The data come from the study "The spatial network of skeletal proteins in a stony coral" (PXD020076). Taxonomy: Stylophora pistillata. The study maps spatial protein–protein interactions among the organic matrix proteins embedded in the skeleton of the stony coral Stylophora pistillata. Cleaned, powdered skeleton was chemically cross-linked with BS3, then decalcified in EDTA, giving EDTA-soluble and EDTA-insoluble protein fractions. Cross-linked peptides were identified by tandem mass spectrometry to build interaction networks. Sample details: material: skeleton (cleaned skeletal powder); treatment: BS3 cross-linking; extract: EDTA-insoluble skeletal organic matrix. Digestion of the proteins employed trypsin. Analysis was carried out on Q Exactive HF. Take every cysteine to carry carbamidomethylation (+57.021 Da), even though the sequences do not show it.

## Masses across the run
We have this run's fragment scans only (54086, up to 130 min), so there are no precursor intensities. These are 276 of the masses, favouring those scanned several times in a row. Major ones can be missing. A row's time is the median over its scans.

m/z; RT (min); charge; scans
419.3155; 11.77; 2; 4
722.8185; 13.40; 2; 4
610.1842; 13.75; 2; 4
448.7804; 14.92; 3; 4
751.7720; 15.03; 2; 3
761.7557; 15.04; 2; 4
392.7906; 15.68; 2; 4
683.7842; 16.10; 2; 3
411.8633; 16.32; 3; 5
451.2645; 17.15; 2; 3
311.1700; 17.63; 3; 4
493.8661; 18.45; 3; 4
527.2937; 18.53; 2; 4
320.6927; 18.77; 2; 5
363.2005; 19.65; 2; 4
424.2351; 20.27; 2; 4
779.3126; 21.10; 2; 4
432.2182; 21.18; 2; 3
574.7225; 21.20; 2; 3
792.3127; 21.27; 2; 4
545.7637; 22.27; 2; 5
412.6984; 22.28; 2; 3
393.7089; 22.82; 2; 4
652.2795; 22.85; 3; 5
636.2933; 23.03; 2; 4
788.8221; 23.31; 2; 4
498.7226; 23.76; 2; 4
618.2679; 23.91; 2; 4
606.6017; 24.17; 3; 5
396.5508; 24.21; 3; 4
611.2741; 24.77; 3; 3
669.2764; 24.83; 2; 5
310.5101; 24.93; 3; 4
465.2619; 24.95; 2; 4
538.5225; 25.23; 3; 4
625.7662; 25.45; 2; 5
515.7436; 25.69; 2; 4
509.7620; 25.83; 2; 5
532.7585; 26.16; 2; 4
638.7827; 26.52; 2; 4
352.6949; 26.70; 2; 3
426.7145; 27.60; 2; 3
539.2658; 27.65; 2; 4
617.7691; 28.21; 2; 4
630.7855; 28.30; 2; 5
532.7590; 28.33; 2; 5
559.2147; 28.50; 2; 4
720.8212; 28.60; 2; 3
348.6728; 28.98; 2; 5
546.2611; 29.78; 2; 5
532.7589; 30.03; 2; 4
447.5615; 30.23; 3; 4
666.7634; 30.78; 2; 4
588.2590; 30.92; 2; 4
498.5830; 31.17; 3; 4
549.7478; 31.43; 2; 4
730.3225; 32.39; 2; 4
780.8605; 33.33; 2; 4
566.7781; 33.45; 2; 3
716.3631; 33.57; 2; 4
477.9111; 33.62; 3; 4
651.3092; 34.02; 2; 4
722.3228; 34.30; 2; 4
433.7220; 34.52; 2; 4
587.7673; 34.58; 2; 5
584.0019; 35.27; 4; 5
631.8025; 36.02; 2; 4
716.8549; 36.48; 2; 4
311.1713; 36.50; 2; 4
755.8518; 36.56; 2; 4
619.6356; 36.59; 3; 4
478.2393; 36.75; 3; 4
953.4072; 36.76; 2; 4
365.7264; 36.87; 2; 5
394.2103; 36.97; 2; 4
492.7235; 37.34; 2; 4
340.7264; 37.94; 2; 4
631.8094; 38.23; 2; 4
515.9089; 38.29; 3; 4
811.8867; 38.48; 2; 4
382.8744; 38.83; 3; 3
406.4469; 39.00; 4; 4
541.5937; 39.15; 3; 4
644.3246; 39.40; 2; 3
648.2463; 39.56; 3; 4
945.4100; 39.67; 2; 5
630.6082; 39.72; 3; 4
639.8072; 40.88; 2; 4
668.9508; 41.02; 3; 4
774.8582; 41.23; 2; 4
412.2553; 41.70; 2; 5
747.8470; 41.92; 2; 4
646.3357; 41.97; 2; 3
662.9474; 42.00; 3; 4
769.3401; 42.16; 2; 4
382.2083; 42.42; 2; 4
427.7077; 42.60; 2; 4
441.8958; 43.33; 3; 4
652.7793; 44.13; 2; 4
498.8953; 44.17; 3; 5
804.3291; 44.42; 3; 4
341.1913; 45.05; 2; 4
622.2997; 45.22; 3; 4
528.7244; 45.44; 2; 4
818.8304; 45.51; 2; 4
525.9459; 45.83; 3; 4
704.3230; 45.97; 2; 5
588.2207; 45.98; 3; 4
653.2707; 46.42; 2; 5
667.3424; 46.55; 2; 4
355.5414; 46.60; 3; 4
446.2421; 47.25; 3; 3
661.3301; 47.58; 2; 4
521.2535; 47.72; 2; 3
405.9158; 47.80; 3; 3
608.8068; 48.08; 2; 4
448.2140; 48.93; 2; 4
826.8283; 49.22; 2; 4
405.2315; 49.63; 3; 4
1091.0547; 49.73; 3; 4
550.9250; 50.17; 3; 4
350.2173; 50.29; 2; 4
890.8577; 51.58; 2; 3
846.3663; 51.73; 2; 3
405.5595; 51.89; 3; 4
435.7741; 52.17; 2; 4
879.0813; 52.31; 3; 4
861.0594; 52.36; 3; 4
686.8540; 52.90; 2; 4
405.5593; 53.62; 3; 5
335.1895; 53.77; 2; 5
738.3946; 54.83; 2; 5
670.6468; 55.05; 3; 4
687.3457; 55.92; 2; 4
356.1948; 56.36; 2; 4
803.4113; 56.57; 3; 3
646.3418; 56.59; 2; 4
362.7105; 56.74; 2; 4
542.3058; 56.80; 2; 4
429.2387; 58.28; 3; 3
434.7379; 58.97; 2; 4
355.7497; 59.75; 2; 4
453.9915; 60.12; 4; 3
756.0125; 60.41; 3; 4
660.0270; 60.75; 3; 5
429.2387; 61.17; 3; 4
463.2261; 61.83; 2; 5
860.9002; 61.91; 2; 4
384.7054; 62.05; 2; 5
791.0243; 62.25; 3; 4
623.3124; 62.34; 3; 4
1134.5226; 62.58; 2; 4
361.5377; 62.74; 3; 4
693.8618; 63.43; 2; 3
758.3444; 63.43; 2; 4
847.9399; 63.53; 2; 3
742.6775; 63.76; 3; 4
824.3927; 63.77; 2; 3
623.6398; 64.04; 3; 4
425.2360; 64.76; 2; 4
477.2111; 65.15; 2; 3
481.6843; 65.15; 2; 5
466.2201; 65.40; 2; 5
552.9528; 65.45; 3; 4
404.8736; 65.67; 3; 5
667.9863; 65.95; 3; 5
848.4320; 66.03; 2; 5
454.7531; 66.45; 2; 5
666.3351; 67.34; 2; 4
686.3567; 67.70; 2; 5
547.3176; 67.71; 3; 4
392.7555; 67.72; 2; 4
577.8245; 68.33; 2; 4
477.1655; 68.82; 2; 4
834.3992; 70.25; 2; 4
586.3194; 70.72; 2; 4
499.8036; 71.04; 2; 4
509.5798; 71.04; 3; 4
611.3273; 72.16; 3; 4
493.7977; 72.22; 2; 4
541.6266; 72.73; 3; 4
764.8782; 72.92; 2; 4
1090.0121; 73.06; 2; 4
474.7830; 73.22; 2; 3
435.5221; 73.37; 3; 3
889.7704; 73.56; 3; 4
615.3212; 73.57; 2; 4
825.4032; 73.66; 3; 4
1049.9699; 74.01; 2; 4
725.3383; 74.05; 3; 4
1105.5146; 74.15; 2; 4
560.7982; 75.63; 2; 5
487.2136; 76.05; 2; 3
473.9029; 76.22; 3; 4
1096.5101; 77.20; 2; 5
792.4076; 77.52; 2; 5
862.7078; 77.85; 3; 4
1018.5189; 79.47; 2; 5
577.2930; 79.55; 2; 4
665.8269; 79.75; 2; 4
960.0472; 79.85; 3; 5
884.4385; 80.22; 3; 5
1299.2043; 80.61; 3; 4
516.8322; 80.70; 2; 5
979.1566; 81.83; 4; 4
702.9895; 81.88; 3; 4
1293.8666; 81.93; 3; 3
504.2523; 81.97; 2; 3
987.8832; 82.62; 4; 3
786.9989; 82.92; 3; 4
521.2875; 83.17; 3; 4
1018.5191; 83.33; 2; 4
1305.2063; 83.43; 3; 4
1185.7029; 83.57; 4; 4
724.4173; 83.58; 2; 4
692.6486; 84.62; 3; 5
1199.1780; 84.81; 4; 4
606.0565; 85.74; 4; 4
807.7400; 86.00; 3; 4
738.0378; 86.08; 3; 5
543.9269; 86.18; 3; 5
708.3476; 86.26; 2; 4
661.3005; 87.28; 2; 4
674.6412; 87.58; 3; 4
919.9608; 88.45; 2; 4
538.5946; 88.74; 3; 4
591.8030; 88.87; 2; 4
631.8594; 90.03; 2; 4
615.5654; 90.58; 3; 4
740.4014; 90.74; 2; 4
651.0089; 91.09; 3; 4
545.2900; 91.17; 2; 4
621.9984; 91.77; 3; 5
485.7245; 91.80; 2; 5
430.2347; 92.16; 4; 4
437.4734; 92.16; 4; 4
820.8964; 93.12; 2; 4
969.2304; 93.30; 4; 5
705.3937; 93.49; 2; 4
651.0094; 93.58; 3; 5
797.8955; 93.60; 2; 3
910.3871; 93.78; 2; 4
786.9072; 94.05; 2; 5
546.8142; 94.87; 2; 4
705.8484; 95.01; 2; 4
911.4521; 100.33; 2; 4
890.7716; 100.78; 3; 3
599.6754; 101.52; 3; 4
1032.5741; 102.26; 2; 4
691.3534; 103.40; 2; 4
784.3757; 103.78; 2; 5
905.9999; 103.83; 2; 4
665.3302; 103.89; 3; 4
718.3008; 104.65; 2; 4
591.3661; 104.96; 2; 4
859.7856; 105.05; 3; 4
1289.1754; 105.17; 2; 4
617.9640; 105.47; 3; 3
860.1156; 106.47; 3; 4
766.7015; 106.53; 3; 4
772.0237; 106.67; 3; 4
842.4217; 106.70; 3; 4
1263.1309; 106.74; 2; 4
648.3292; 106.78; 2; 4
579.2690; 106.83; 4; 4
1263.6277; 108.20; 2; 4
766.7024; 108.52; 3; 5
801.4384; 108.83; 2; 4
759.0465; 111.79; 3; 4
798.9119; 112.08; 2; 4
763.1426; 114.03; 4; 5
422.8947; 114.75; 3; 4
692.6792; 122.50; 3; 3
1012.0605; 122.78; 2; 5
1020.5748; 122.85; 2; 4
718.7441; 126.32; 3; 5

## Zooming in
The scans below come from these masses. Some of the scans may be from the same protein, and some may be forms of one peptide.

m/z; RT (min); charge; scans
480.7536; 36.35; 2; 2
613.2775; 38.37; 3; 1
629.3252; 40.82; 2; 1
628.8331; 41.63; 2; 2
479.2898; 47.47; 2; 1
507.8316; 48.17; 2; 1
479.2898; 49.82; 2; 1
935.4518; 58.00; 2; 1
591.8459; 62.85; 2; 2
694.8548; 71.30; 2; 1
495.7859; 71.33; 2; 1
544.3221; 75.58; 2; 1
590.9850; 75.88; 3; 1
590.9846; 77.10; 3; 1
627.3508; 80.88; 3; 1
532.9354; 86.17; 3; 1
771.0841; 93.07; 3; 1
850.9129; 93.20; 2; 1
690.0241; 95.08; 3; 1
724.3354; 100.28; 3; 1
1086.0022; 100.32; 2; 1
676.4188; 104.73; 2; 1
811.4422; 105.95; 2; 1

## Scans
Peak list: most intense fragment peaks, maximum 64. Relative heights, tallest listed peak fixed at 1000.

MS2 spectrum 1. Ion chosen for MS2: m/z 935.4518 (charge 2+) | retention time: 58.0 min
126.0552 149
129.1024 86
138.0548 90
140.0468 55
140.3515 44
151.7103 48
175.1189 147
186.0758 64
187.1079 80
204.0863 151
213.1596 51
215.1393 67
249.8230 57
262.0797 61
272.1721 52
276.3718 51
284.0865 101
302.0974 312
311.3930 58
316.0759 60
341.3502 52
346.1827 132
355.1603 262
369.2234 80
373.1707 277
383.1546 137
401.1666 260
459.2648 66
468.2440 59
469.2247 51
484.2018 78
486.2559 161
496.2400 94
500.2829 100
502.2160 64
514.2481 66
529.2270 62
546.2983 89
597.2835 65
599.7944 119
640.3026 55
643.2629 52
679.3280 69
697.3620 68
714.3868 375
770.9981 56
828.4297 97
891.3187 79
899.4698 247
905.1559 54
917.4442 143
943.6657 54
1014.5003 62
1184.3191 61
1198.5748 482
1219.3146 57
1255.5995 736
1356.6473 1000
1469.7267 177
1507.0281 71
Candidate: EGDVITGPSDANPASLGNR
Probability: 99%
Protein: Collagen alpha-4(VI) chain (Col6a4, A0A2B4S7W0)
Fragment matches: 1356.6473 y14, 1255.5995 y13, 1198.5748 y12, 714.3868 y7, 302.0974 b3, 373.1707 a4, 401.1666 b4, 899.4698 y9, 1469.7267 y15, 486.2559 a5, 175.1189 y1, 383.1546 b4-18, 346.1827 y3, 599.7944 y12(2+), 284.0865 b3-18, 828.4297 y8, 496.2400 b5-18, 546.2983 y5, 697.3620 y7-17, 215.1393 int(IT), 459.2648 y4, 514.2481 b5, 597.2835 b6-18, 1014.5003 y10, 213.1596 int(VI)

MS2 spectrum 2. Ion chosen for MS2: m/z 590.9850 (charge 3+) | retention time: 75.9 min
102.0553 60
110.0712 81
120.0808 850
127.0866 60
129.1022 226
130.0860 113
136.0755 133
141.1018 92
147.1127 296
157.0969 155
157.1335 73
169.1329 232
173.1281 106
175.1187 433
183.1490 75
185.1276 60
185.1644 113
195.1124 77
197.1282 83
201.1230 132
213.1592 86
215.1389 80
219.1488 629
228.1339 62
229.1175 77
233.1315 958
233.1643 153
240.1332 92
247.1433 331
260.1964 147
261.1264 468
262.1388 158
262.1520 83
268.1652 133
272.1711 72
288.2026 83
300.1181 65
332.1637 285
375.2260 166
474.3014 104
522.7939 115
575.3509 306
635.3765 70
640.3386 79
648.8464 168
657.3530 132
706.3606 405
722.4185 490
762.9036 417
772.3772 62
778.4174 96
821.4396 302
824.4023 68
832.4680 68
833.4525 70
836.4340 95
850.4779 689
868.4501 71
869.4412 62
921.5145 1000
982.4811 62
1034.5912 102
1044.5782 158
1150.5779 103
Candidate: VFIDSLRAPN[Deamidated]GGPAIDK
Probability: 95%
Protein: Collagen alpha-4(VI) chain (Col6a4, A0A2B4S7W0)
Fragment matches: 120.0808 immonium F, 219.1488 a2, 762.9036 y15(2+), 706.3606 y14(2+), 247.1433 b2, 147.1127 y1, 129.1022 y1-18, 648.8464 y13(2+), 375.2260 y3, 262.1388 y2, 657.3530 y7, 130.0860 y1-17, 836.4340 y16(2+), 869.4412 y9, 772.3772 y8

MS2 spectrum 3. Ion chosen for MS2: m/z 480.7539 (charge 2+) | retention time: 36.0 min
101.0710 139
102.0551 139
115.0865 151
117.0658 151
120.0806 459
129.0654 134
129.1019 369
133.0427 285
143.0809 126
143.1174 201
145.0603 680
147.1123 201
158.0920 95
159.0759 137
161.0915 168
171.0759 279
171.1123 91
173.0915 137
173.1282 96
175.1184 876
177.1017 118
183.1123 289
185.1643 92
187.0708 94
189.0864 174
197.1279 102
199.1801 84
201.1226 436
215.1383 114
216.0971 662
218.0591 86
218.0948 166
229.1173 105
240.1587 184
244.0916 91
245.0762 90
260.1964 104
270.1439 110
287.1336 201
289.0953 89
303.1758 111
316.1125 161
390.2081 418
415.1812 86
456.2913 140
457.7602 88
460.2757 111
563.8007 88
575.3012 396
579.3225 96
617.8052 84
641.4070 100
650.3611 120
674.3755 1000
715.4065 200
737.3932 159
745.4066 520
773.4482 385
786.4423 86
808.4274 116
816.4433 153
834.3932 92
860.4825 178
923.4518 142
Candidate: SGAAVDEALK
Probability: 99%
Protein: Collagen alpha-4(VI) chain (Col6a4, A0A2B4S7W0)
Fragment matches: 674.3755 y6, 145.0603 b2, 216.0971 b3, 745.4066 y7, 575.3012 y5, 129.1019 y1-18, 147.1123 y1, 287.1336 b4, 316.1125 int(DEA), 816.4433 y8, 117.0658 a2, 102.0551 immonium E, 460.2757 y4, 260.1964 y2, 415.1812 int(AVDE)

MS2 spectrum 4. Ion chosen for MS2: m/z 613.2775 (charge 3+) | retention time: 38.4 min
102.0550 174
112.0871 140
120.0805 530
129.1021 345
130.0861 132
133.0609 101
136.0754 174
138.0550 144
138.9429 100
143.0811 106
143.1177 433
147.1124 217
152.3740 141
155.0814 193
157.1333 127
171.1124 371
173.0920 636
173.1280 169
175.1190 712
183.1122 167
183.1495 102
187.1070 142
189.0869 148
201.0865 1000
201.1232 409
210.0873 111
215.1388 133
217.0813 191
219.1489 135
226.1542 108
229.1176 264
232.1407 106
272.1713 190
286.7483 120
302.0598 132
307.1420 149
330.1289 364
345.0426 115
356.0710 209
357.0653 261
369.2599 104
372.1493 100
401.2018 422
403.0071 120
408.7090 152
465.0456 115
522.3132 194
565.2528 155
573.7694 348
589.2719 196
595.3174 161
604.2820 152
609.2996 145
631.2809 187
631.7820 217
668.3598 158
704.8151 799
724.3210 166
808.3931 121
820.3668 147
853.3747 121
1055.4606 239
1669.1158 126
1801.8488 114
Candidate: AEEVFDSENARPNACK isolated at M+1
Probability: 99%
Protein: Collagen alpha-4(VI) chain (Col6a4, A0A2B4S7W0)
Fragment matches: 201.0865 b2, 704.8151 y12(2+), 173.0920 a2, 120.0805 immonium F, 330.1289 b3, 573.7694 y10(2+), 129.1021 y1-18, 147.1124 y1, 631.7820 y11(2+) 13C, 589.2719 y5, 631.2809 y11(2+), 102.0550 immonium E, 565.2528 y10-17(2+), 408.7090 y7(2+), 307.1420 y2, 112.0871 immonium R-17, 130.0861 y1-17

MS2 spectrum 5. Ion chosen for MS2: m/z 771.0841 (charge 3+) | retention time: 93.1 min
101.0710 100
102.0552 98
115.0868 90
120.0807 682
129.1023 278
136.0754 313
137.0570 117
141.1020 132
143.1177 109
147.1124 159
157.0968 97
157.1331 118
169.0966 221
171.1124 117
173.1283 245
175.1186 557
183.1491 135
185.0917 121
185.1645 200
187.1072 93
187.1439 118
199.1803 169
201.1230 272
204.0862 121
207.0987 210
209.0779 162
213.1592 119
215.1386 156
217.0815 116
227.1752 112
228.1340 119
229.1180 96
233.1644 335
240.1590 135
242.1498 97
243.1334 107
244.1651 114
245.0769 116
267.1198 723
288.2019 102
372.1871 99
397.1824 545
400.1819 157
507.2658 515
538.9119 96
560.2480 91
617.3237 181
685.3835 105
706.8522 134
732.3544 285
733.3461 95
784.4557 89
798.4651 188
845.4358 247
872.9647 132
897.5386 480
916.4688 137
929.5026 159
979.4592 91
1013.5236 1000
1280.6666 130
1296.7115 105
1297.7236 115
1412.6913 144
Candidate: LKGAIDSLVPSSGAPALDEALER isolated at M+2
Probability: 90%
Protein: Collagen alpha-4(VI) chain (Col6a4, A0A2B4S7W0)
Fragment matches: 1013.5236 y9, 175.1186 y1, 507.2658 y9(2+), 897.5386 b9, 233.1644 b5-18(2+), 732.3544 y6, 845.4358 y7, 798.4651 b8, 617.3237 y5, 400.1819 int(PSSGA), 1412.6913 y14, 916.4688 y8, 706.8522 y14(2+), 141.1020 b3-18(2+), 1297.7236 b14 13C, 685.3835 b7, 1296.7115 b14, 102.0552 immonium E, 242.1498 int(GAI)

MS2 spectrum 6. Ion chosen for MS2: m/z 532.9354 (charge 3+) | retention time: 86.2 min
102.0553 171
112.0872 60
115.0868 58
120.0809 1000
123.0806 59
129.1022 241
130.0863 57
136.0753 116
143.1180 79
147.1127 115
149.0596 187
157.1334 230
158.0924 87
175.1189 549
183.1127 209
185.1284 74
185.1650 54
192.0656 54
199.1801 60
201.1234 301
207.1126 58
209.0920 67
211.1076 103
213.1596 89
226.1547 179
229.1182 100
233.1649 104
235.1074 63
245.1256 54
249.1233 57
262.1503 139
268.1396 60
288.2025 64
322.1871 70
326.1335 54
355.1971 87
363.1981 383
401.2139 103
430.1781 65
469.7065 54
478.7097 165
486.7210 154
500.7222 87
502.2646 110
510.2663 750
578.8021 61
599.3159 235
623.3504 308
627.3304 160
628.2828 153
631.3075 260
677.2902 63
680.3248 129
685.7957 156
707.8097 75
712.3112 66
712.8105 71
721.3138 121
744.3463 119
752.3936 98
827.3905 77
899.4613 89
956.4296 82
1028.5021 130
Candidate: EVDPKEFEIFTSR
Probability: 99%
Protein: Collagen alpha-4(VI) chain (Col6a4, A0A2B4S7W0)
Fragment matches: 120.0809 immonium F, 510.2663 y4, 175.1189 y1, 363.1981 y3, 623.3504 y5, 201.1234 a2, 631.3075 int(PKEFE), 226.1547 int(PK), 102.0553 a1, 627.3304 y10(2+), 262.1503 y2, 1028.5021 y8, 680.3248 b6-18, 502.2646 int(PKEF), 211.1076 b2-18, 229.1182 b2, 752.3936 y6, 899.4613 y7, 158.0924 y1-17, 355.1971 int(PKE), 956.4296 b8-18, 827.3905 b7-18, 578.8021 y9(2+), 112.0872 immonium R-17, 249.1233 int(FT), 245.1256 y2-17, 326.1335 b3-18

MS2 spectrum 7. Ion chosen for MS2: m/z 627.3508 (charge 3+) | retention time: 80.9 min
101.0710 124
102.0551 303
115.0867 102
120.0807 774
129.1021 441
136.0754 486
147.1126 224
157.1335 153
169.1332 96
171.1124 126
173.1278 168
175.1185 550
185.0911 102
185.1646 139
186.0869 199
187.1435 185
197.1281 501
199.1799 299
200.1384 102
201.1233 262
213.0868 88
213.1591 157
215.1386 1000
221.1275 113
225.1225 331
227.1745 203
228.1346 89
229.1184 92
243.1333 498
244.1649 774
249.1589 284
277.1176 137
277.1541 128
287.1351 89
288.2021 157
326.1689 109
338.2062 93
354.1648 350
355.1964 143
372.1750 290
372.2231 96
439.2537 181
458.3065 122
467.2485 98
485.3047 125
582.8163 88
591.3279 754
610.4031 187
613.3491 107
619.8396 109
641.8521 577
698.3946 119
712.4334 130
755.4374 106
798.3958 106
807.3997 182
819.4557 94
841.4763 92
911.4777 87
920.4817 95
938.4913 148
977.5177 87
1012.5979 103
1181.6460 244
Candidate: ELEIITPDKENIIQPK
Probability: 99%
Protein: Collagen alpha-4(VI) chain (Col6a4, A0A2B4S7W0)
Fragment matches: 215.1386 a2, 244.1649 y2, 591.3279 y10(2+), 641.8521 y11(2+), 243.1333 b2, 129.1021 y1-18, 354.1648 b3-18, 225.1225 b2-18, 102.0551 a1, 199.1799 int(II-28), 372.1750 b3, 1181.6460 y10, 147.1126 y1, 227.1745 int(II), 355.1964 y3-17, 712.4334 y6, 485.3047 y4, 101.0710 immonium Q, 698.3946 y12(2+), 200.1384 int(NI-28), 185.0911 int(PD-28), 467.2485 b4-18, 372.2231 y3, 819.4557 y14(2+), 841.4763 y7, 228.1346 int(NI), 213.0868 int(PD), 582.8163 y10-17(2+), 911.4777 b8

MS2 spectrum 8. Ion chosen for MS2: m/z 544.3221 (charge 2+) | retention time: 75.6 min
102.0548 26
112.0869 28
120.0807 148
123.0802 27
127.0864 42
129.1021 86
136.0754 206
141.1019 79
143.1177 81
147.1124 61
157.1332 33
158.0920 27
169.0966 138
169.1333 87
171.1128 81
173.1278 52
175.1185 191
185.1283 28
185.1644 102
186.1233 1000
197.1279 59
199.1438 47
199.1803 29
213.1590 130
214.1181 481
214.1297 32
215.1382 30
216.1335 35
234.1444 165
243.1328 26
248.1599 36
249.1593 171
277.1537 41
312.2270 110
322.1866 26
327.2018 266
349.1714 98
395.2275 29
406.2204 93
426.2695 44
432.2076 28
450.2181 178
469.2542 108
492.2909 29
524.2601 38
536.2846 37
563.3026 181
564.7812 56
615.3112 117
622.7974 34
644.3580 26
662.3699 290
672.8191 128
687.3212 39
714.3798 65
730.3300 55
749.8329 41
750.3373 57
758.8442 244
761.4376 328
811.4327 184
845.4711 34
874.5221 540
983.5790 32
Candidate: NVLVVLTDSK
Probability: 99%
Protein: Collagen alpha-4(VI) chain (Col6a4, A0A2B4S7W0)
Fragment matches: 186.1233 a2, 874.5221 y8, 214.1181 b2, 761.4376 y7, 662.3699 y6, 327.2018 b3, 563.3026 y5, 450.2181 y4, 234.1444 y2, 213.1590 int(VL), 312.2270 int(VLV), 185.1644 int(VL-28), 349.1714 y3, 129.1021 y1-18, 147.1124 y1, 197.1279 int(LT-18), 199.1438 int(VV), 426.2695 b4, 216.1335 y2-18, 215.1382 int(LT), 432.2076 y4-18, 644.3580 y6-18

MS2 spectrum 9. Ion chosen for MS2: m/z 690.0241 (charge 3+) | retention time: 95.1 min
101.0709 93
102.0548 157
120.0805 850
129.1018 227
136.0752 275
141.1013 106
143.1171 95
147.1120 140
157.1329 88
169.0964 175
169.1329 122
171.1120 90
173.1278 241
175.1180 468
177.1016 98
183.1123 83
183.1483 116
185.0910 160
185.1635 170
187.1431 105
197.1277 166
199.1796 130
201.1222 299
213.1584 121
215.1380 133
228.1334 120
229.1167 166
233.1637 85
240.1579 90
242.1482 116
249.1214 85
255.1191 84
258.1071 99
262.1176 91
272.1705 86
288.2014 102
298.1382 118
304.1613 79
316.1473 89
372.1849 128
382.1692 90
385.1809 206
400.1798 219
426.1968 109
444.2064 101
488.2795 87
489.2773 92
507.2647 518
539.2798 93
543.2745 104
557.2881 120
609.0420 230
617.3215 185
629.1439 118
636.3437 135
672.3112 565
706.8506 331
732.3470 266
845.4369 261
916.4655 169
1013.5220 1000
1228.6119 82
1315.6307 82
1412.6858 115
Candidate: GAIDSLVPSSGAPALDEALER
Probability: 99%
Protein: Collagen alpha-4(VI) chain (Col6a4, A0A2B4S7W0)
Fragment matches: 1013.5220 y9, 507.2647 y9(2+), 175.1180 y1, 706.8506 y14(2+), 732.3470 y6, 845.4369 y7, 400.1798 int(PSSGA), 617.3215 y5, 916.4655 y8, 102.0548 immonium E, 557.2881 b6, 298.1382 int(IDS-18), 242.1482 b3, 1412.6858 y14, 426.1968 b5-18, 444.2064 b5, 101.0709 a2, 539.2798 b6-18, 316.1473 int(IDS), 488.2795 y4, 1315.6307 y13, 1228.6119 y12, 304.1613 y2

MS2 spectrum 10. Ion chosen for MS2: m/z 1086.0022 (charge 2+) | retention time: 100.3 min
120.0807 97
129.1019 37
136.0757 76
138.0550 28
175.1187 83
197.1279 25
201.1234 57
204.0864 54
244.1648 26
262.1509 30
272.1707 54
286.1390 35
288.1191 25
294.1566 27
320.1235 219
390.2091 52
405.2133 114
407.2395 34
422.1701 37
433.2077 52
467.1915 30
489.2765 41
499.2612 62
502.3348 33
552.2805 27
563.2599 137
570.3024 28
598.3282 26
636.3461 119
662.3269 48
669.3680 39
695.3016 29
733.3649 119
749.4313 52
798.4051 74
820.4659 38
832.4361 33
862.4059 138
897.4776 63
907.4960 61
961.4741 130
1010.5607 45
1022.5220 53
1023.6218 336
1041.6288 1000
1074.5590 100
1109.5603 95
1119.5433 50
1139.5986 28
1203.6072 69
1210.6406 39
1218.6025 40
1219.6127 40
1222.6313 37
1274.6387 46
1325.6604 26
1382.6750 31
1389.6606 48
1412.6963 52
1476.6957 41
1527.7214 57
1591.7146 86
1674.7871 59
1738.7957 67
Candidate: FGDIFDSDAELVEAVGSM[Oxidation]PR
Probability: 99%
Protein: Collagen alpha-4(VI) chain (Col6a4, A0A2B4S7W0)
Fragment matches: 320.1235 b3, 862.4059 y8, 563.2599 y5, 961.4741 y9, 733.3649 y7, 405.2133 a4, 1074.5590 y10, 120.0807 immonium F, 1591.7146 y15, 175.1187 y1, 798.4051 y8-64, 1203.6072 y11, 1738.7957 y16, 897.4776 y9-64, 499.2612 y5-64, 1674.7871 y16-64, 1527.7214 y15-64, 272.1707 y2, 433.2077 b4, 1412.6963 y14-64, 1389.6606 y13, 662.3269 y6, 1274.6387 y12, 1010.5607 y10-64, 1476.6957 y14, 669.3680 y7-64, 1210.6406 y12-64, 286.1390 int(GDI), 695.3016 b6, 1139.5986 y11-64, 598.3282 y6-64, 1325.6604 y13-64

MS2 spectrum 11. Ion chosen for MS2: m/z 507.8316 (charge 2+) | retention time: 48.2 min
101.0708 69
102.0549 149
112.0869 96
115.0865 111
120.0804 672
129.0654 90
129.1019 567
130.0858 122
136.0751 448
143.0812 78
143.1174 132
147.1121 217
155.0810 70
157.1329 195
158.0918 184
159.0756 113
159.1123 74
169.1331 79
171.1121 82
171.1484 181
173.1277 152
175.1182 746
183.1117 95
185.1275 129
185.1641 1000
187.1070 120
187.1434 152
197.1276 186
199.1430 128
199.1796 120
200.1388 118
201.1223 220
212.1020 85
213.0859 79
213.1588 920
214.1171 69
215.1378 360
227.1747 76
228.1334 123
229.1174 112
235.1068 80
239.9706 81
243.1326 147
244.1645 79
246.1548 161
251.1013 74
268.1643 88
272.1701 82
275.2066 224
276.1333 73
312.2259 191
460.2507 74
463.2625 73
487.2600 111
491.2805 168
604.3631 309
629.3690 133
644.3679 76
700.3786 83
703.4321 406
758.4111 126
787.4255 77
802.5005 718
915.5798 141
Candidate: VLVVITDKK
Probability: 35%
Other possibilities: VLVVLTDKK - 30%; VIVVITDKK - 30%
The I/L forms fit the peaks equally well.
Protein: Collagen alpha-4(VI) chain (Col6a4, A0A2B4S7W0)
Fragment matches under the best match: 185.1641 a2, 213.1588 b2, 802.5005 y7, 129.1019 y1-18, 703.4321 y6, 604.3631 y5, 275.2066 y2, 147.1121 y1, 312.2259 b3, 491.2805 y4, 915.5798 y8, 130.0858 y1-17

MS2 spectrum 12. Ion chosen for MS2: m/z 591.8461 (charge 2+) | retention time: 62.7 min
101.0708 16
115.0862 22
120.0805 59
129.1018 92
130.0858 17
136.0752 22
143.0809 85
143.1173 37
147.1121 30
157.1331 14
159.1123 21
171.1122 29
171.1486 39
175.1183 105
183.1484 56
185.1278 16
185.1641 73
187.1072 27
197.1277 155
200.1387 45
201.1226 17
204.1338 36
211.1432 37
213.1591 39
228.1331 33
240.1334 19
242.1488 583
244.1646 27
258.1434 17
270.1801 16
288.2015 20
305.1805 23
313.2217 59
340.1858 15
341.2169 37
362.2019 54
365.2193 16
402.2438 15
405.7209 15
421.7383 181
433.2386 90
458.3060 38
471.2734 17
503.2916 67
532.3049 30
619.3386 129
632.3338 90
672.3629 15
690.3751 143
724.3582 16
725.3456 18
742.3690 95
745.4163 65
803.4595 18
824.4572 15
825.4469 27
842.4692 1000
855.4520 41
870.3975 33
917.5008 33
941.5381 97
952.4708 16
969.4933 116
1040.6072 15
Candidate: AAVVPLETAGVR
Probability: 99%
Protein: Collagen alpha-4(VI) chain (Col6a4, A0A2B4S7W0)
Fragment matches: 842.4692 y8, 242.1488 b3, 421.7383 y8(2+), 197.1277 int(VP), 175.1183 y1, 941.5381 y9, 632.3338 y6, 143.0809 b2, 503.2916 y5, 745.4163 y7, 313.2217 a4, 183.1484 int(PL-28), 211.1432 int(PL), 341.2169 b4, 143.1173 int(AV-28), 228.1331 int(AGV), 171.1122 int(AV), 825.4469 y8-17, 115.0862 a2, 471.2734 y9(2+), 270.1801 int(AVV), 1040.6072 y10, 402.2438 y4, 824.4572 y8-18, 340.1858 int(PLE)

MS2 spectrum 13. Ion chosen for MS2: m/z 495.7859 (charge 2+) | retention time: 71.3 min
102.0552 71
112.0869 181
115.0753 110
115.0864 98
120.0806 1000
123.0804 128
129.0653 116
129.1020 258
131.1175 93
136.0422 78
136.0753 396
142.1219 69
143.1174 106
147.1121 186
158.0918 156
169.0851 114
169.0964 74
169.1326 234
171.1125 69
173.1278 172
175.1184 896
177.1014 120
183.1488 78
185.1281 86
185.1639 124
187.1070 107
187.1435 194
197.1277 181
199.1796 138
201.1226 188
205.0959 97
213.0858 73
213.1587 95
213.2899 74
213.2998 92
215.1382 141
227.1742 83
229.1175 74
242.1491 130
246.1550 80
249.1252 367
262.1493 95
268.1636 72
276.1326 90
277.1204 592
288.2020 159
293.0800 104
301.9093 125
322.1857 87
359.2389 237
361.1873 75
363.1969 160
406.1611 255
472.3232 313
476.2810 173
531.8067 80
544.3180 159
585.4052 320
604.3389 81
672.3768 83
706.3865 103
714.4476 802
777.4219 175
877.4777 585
Candidate: LM[Dioxidation]ELIIAR
Probability: 90%
Protein: Collagen alpha-4(VI) chain (Col6a4, A0A2B4S7W0)
Fragment matches: 175.1184 y1, 714.4476 y6, 277.1204 b2, 877.4777 y7, 249.1252 a2, 585.4052 y5, 472.3232 y4, 406.1611 b3, 359.2389 y3, 112.0869 immonium R-17, 158.0918 y1-17, 246.1550 y2, 102.0552 immonium E

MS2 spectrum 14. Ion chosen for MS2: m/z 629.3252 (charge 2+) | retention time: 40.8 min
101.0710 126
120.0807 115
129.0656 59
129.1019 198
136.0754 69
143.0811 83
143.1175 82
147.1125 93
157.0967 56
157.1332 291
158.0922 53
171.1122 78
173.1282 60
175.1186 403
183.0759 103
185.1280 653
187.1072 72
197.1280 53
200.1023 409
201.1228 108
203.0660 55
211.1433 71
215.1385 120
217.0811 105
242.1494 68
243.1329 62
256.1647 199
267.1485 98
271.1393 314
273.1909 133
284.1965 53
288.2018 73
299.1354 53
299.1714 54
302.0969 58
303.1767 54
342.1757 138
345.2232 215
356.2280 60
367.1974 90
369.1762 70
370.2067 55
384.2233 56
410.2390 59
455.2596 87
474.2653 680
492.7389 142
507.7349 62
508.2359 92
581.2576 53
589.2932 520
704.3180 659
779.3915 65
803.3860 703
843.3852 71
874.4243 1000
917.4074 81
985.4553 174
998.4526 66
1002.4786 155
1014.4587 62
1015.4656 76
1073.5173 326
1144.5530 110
Candidate: LAAQAVDN[Deamidated]EGIR
Probability: 99%
Protein: Collagen alpha-4(VI) chain (Col6a4, A0A2B4S7W0)
Fragment matches: 874.4243 y8, 803.3860 y7, 474.2653 y4, 704.3180 y6, 185.1280 b2, 589.2932 y5, 200.1023 int(AQ), 175.1186 y1, 1073.5173 y10, 271.1393 int(AAQ), 157.1332 a2, 345.2232 y3, 256.1647 b3, 985.4553 y9-17, 1002.4786 y9, 492.7389 y9-18(2+), 342.1757 int(AAQA), 101.0710 immonium Q, 1144.5530 y11, 367.1974 b4-17, 455.2596 b5, 143.0811 int(AA), 143.1175 int(AV-28), 171.1122 int(AV), 288.2018 y2, 356.2280 a4, 302.0969 int(N[Deamidated]EG), 384.2233 b4, 370.2067 int(AQAV), 299.1714 int(QAV), 158.0922 y1-17

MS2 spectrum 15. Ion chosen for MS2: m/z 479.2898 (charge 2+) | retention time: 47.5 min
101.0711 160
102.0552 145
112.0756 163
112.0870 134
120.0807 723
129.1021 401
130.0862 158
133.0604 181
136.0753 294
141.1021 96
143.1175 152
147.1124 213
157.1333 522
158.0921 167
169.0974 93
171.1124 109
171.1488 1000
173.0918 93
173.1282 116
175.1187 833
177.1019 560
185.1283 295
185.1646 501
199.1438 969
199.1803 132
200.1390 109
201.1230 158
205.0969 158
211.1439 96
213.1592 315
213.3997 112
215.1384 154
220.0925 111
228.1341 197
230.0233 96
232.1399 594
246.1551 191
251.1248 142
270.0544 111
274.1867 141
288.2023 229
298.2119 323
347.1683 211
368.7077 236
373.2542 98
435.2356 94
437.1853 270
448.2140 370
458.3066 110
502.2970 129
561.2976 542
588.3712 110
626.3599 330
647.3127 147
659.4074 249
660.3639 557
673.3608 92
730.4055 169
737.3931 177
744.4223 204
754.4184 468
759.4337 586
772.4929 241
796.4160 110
Candidate: VVVVITDGR
Probability: 99%
Protein: Collagen alpha-4(VI) chain (Col6a4, A0A2B4S7W0)
Fragment matches: 171.1488 a2, 199.1438 b2, 175.1187 y1, 232.1399 y2, 759.4337 y7, 660.3639 y6, 561.2976 y5, 448.2140 y4, 298.2119 b3, 347.1683 y3, 158.0921 y1-17, 112.0870 immonium R-17

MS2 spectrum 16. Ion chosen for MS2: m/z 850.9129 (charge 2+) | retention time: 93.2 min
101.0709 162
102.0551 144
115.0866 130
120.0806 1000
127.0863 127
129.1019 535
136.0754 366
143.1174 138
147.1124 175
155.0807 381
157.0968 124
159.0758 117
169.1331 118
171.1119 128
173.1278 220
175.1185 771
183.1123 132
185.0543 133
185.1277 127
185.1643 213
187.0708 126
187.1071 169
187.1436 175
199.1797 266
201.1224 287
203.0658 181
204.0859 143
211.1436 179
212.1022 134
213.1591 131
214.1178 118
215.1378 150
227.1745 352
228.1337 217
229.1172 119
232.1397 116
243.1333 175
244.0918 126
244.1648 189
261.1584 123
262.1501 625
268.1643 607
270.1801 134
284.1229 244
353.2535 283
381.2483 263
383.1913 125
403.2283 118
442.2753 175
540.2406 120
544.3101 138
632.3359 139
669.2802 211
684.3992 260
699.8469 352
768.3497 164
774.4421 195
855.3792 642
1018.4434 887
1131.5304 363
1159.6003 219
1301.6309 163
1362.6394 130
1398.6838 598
Candidate: DSVPGLLYSVEYDSR isolated at M+1
Probability: 99%
Protein: Collagen alpha-4(VI) chain (Col6a4, A0A2B4S7W0)
Fragment matches: 1018.4434 y8, 175.1185 y1, 855.3792 y7, 262.1501 y2, 268.1643 int(PGL), 1398.6838 y12, 136.0754 immonium Y, 1131.5304 y9, 699.8469 y12(2+), 381.2483 int(PGLL), 284.1229 b3-18, 669.2802 y5, 203.0658 b2, 768.3497 y6, 1301.6309 y11, 102.0551 immonium E, 544.3101 int(PGLLY), 185.0543 b2-18, 540.2406 y4

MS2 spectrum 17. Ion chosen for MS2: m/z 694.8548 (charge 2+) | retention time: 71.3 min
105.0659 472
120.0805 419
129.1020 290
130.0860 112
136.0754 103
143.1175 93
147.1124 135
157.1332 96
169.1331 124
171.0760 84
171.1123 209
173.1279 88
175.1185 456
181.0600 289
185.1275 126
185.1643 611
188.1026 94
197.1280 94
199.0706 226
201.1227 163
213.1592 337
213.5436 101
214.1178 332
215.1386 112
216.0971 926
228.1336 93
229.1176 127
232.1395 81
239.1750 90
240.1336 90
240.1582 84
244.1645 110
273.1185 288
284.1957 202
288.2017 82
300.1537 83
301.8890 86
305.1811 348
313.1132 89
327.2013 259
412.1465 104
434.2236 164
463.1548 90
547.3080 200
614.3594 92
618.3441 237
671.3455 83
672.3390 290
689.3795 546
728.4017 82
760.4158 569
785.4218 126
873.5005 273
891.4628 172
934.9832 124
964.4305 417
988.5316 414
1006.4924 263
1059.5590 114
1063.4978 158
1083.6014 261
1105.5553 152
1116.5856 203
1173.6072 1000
Candidate: SQGGADLAAALESAK
Probability: 99%
Protein: Collagen alpha-4(VI) chain (Col6a4, A0A2B4S7W0)
Fragment matches: 1173.6072 y13, 216.0971 b2, 760.4158 y8, 689.3795 y7, 988.5316 y10, 305.1811 y3, 214.1178 int(AAA), 129.1020 y1-18, 273.1185 b3, 873.5005 y9, 327.2013 int(LAAA), 618.3441 y6, 199.0706 b2-17, 1116.5856 y12, 547.3080 y5, 434.2236 y4, 201.1227 y2-17, 147.1124 y1, 229.1176 int(DL), 185.1275 int(LA), 1059.5590 y11, 130.0860 y1-17, 157.1332 int(LA-28), 188.1026 a2, 313.1132 b4-17, 300.1537 int(ADL)

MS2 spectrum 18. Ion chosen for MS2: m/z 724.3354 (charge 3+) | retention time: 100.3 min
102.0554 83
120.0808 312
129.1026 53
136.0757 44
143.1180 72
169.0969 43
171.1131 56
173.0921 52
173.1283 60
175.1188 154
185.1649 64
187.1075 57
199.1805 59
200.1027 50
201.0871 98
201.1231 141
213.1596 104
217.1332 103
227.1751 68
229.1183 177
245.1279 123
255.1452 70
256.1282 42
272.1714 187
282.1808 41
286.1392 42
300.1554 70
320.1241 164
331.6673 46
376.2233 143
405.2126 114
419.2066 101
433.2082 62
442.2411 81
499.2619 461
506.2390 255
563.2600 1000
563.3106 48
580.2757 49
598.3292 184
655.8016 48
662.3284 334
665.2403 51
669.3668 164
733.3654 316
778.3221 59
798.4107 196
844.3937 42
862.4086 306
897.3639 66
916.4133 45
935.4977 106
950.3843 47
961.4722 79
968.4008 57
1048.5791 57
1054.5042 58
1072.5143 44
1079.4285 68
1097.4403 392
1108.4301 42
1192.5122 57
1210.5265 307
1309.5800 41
Same neutral mass as scan 10, at another charge and at about the same time. Shared peaks include scan 10's b4, y1, y2, y5, y6, y7, y8 and y9.
Candidate: FGDIFDSDAELVEAVGSM[Oxidation]PR
Probability: 99%
Protein: Collagen alpha-4(VI) chain (Col6a4, A0A2B4S7W0)
Fragment matches: 563.2600 y5, 499.2619 y5-64, 1097.4403 b10, 662.3284 y6, 733.3654 y7, 120.0808 immonium F, 1210.5265 b11, 862.4086 y8, 506.2390 y4, 798.4107 y8-64, 272.1714 y2, 598.3292 y6-64, 229.1183 int(DI), 669.3668 y7-64, 320.1241 b3, 175.1188 y1, 201.1231 int(DI-28), 405.2126 a4, 213.1596 int(LV), 419.2066 y3, 201.0871 int(AE), 102.0554 immonium E, 442.2411 y4-64, 961.4722 y9, 143.1180 int(AV-28), 300.1554 int(VEA), 255.1452 y2-17, 1079.4285 b10-18, 897.3639 b8, 185.1649 int(LV-28), 433.2082 b4, 968.4008 b9, 1192.5122 b11-18, 171.1131 int(AV), 173.0921 int(AE-28), 580.2757 b5, 950.3843 b9-18, 331.6673 y6(2+), 844.3937 y8-18, 286.1392 int(GDI)

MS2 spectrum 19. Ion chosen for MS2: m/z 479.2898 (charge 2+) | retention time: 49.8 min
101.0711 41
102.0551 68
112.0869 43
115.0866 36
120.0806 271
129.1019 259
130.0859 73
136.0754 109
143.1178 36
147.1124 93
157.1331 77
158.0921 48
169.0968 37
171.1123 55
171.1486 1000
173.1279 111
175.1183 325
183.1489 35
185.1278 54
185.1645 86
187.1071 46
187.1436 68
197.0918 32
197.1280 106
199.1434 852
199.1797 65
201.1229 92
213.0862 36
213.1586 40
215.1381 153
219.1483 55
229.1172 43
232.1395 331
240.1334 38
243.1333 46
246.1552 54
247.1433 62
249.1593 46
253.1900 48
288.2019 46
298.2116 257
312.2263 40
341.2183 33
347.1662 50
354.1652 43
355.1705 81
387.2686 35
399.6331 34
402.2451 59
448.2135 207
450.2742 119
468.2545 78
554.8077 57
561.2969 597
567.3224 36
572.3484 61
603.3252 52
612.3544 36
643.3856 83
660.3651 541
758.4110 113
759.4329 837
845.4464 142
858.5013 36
The same precursor as scan 15, but 2 min later. Shared peaks include that scan's b3, y1, y2, y3, y4, y5, y6 and y7.
Candidate: VVVVITDGR
Probability: 99%
Protein: Collagen alpha-4(VI) chain (Col6a4, A0A2B4S7W0)
Fragment matches: 171.1486 a2, 199.1434 b2, 759.4329 y7, 561.2969 y5, 660.3651 y6, 232.1395 y2, 175.1183 y1, 298.2116 b3, 448.2135 y4, 215.1381 int(IT), 197.1280 int(IT-18), 185.1645 int(VI-28), 187.1436 int(IT-28), 347.1662 y3, 158.0921 y1-17, 112.0869 immonium R-17, 213.1586 int(VI), 312.2263 int(VVI), 858.5013 y8

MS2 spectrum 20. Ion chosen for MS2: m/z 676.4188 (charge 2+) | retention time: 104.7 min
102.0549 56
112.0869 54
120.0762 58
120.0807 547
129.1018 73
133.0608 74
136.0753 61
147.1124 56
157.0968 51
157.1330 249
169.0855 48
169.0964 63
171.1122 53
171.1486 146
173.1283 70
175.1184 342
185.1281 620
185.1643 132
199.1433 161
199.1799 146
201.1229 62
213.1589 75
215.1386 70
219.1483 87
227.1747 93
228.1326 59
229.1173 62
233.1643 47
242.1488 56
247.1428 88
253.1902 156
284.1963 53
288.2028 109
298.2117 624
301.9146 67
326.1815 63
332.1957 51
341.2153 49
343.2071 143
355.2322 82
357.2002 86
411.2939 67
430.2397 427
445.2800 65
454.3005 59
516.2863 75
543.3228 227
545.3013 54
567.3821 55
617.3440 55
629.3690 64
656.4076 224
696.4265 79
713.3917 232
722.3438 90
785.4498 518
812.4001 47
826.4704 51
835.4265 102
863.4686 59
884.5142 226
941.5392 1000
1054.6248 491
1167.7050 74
Candidate: ALLLGVELLSPAR
Probability: 99%
Protein: Collagen alpha-4(VI) chain (Col6a4, A0A2B4S7W0)
Fragment matches: 941.5392 y9, 298.2117 b3, 185.1281 b2, 785.4498 y7, 1054.6248 y10, 430.2397 y4, 175.1184 y1, 157.1330 a2, 543.3228 y5, 884.5142 y8, 656.4076 y6, 199.1799 int(LL-28), 343.2071 y3, 227.1747 int(LL), 696.4265 b7, 1167.7050 y11, 129.1018 int(GV-28), 173.1283 int(LS-28), 411.2939 b4, 169.0964 int(PA), 326.1815 y3-17, 229.1173 int(VE), 201.1229 int(LS), 102.0549 immonium E, 567.3821 b6, 112.0869 immonium R-17, 171.1122 int(LG), 284.1963 int(LLG), 157.0968 int(GV)

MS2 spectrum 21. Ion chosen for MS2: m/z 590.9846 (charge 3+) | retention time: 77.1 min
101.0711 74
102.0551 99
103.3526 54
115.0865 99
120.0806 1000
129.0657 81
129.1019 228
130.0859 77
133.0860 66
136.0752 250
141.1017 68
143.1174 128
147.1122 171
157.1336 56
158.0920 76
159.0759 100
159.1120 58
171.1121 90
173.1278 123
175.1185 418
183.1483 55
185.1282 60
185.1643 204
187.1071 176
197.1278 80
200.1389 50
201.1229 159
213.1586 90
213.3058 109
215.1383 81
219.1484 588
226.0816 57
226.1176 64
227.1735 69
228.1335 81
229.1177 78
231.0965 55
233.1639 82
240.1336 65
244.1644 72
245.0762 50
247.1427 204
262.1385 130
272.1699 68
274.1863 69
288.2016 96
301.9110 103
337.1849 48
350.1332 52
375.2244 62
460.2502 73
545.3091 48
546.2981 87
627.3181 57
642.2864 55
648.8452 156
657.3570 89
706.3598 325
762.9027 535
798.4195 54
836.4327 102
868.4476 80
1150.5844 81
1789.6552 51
The same precursor as scan 2. Recurring here: that scan's y1, y2, y3, y7, y13(2+), y14(2+), y15(2+) and y16(2+).
Candidate: VFIDSLRAPN[Deamidated]GGPAIDK
Probability: 90%
Protein: Collagen alpha-4(VI) chain (Col6a4, A0A2B4S7W0)
Fragment matches: 120.0806 immonium F, 219.1484 a2, 762.9027 y15(2+), 706.3598 y14(2+), 129.1019 y1-18, 247.1427 b2, 147.1122 y1, 201.1229 int(SL), 648.8452 y13(2+), 262.1385 y2, 173.1278 int(SL-28), 836.4327 y16(2+), 657.3570 y7, 229.1177 int(ID), 130.0859 y1-17, 226.1176 int(GPA), 375.2244 y3, 185.1282 int(AI), 157.1336 int(AI-28)

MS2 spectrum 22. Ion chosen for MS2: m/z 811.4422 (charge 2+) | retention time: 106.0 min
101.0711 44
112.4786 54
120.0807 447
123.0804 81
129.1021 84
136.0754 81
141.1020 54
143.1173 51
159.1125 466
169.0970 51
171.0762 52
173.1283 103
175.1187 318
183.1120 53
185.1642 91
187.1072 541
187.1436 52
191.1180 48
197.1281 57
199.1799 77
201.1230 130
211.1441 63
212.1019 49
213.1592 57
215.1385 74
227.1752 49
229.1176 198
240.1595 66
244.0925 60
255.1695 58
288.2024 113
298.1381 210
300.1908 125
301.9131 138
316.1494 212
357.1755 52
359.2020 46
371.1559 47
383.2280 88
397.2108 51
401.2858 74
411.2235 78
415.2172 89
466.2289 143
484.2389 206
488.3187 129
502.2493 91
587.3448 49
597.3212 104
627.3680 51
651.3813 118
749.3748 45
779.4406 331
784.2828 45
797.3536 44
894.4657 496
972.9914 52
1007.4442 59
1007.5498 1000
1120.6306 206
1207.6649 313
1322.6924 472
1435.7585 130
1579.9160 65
Candidate: SVIDSIIDQYSIIR
Probability: 99%
Protein: Collagen alpha-4(VI) chain (Col6a4, A0A2B4S7W0)
Fragment matches: 1007.5498 y8, 187.1072 b2, 894.4657 y7, 1322.6924 y11, 159.1125 a2, 779.4406 y6, 175.1187 y1, 1207.6649 y10, 316.1494 int(IDS), 298.1381 int(IDS-18), 484.2389 b5-18, 1120.6306 y9, 229.1176 int(ID), 201.1230 int(SI), 488.3187 y4, 300.1908 b3, 651.3813 y5, 288.2024 y2, 597.3212 b6-18, 173.1283 int(SI-28), 502.2493 b5, 185.1642 int(VI-28), 415.2172 b4, 136.0754 immonium Y, 199.1799 int(II-28), 401.2858 y3, 244.0925 int(DQ), 213.1592 int(VI), 183.1120 int(SI-18), 357.1755 int(IDQ), 169.0970 b2-18, 397.2108 b4-18, 227.1752 int(II), 101.0711 immonium Q

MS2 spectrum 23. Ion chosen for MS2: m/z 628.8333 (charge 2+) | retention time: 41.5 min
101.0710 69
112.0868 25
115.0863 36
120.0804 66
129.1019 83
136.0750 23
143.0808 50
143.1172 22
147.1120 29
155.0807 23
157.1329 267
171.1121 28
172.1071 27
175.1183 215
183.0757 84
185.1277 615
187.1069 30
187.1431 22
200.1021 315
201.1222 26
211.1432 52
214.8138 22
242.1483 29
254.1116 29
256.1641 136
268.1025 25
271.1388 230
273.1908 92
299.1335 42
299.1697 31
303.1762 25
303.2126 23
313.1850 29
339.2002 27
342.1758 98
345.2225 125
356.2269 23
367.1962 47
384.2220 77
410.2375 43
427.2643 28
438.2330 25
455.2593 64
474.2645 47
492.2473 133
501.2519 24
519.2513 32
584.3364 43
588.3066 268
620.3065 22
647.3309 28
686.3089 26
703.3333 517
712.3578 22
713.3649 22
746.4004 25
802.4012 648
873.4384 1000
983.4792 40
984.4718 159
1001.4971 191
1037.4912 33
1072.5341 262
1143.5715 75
Relative to scan 14, this peptide measures about 0.98 Da lighter. Recurring here: scan 14's b2, b3, b4, b5, y1, y3 and y4. Shifted by that mass: scan 14's y5 to 588.3066, y6 to 703.3333, y7 to 802.4012, y8 to 873.4384, y9 to 1001.4971.
Candidate: LAAQAVDNEGIR
Probability: 99%
Protein: Collagen alpha-4(VI) chain (Col6a4, A0A2B4S7W0)
Fragment matches: 873.4384 y8, 802.4012 y7, 185.1277 b2, 703.3333 y6, 200.1021 int(AQ), 588.3066 y5, 157.1329 a2, 1072.5341 y10, 271.1388 int(AAQ), 175.1183 y1, 1001.4971 y9, 984.4718 y9-17, 256.1641 b3, 492.2473 y9-18(2+), 345.2225 y3, 342.1758 int(AAQA), 384.2220 b4, 1143.5715 y11, 101.0710 immonium Q, 455.2593 b5, 143.0808 int(AA), 367.1962 b4-17, 474.2645 y4, 983.4792 y9-18, 115.0863 int(AA-28), 299.1697 int(QAV), 171.1121 int(AV), 427.2643 a5, 172.1071 int(AQ-28), 686.3089 y6-17, 438.2330 b5-17, 112.0868 immonium R-17, 501.2519 y9(2+), 356.2269 a4, 143.1172 int(AV-28)

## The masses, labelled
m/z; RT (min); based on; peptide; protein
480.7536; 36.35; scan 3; SGAAVDEALK; Col6a4
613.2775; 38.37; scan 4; AEEVFDSENARPNACK isolated at M+1; Col6a4
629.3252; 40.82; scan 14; LAAQAVDN[Deamidated]EGIR; Col6a4
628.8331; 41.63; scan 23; LAAQAVDNEGIR; Col6a4
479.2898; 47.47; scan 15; VVVVITDGR; Col6a4
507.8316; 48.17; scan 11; VLVVITDKK (I or L uncertain); Col6a4
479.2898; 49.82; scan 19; VVVVITDGR; Col6a4
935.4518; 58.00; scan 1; EGDVITGPSDANPASLGNR; Col6a4
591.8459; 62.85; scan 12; AAVVPLETAGVR; Col6a4
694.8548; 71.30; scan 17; SQGGADLAAALESAK; Col6a4
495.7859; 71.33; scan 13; LM[Dioxidation]ELIIAR; Col6a4
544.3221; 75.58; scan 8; NVLVVLTDSK; Col6a4
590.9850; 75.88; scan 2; VFIDSLRAPN[Deamidated]GGPAIDK; Col6a4
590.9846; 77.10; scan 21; VFIDSLRAPN[Deamidated]GGPAIDK; Col6a4
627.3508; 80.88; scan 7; ELEIITPDKENIIQPK; Col6a4
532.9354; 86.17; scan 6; EVDPKEFEIFTSR; Col6a4
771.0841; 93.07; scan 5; LKGAIDSLVPSSGAPALDEALER isolated at M+2; Col6a4
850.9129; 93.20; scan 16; DSVPGLLYSVEYDSR isolated at M+1; Col6a4
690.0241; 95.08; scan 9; GAIDSLVPSSGAPALDEALER; Col6a4
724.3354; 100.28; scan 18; FGDIFDSDAELVEAVGSM[Oxidation]PR; Col6a4
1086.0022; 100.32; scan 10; FGDIFDSDAELVEAVGSM[Oxidation]PR; Col6a4
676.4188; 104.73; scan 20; ALLLGVELLSPAR; Col6a4
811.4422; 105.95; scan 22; SVIDSIIDQYSIIR; Col6a4

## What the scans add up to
- Scans 1, 2, 3, 4, 5, 6, 7, 8, 9, 10, 11, 12, 13, 14, 15, 16, 17, 18, 19, 20, 21, 22 and 23: 19 peptides of Collagen alpha-4(VI) chain (Col6a4, A0A2B4S7W0). These scans cover residues 475-489, 1242-1256, 1268-1277, 1375-1388, 1455-1463, 1682-1697, 2194-2202, 2245-2263, 2554-2569, 2819-2826, 3445-3467, 3806-3825, 3873-3884, 4012-4021, 4077-4089, 4376-4392, 4762-4774 and 4798-4809 of its 9852 residues.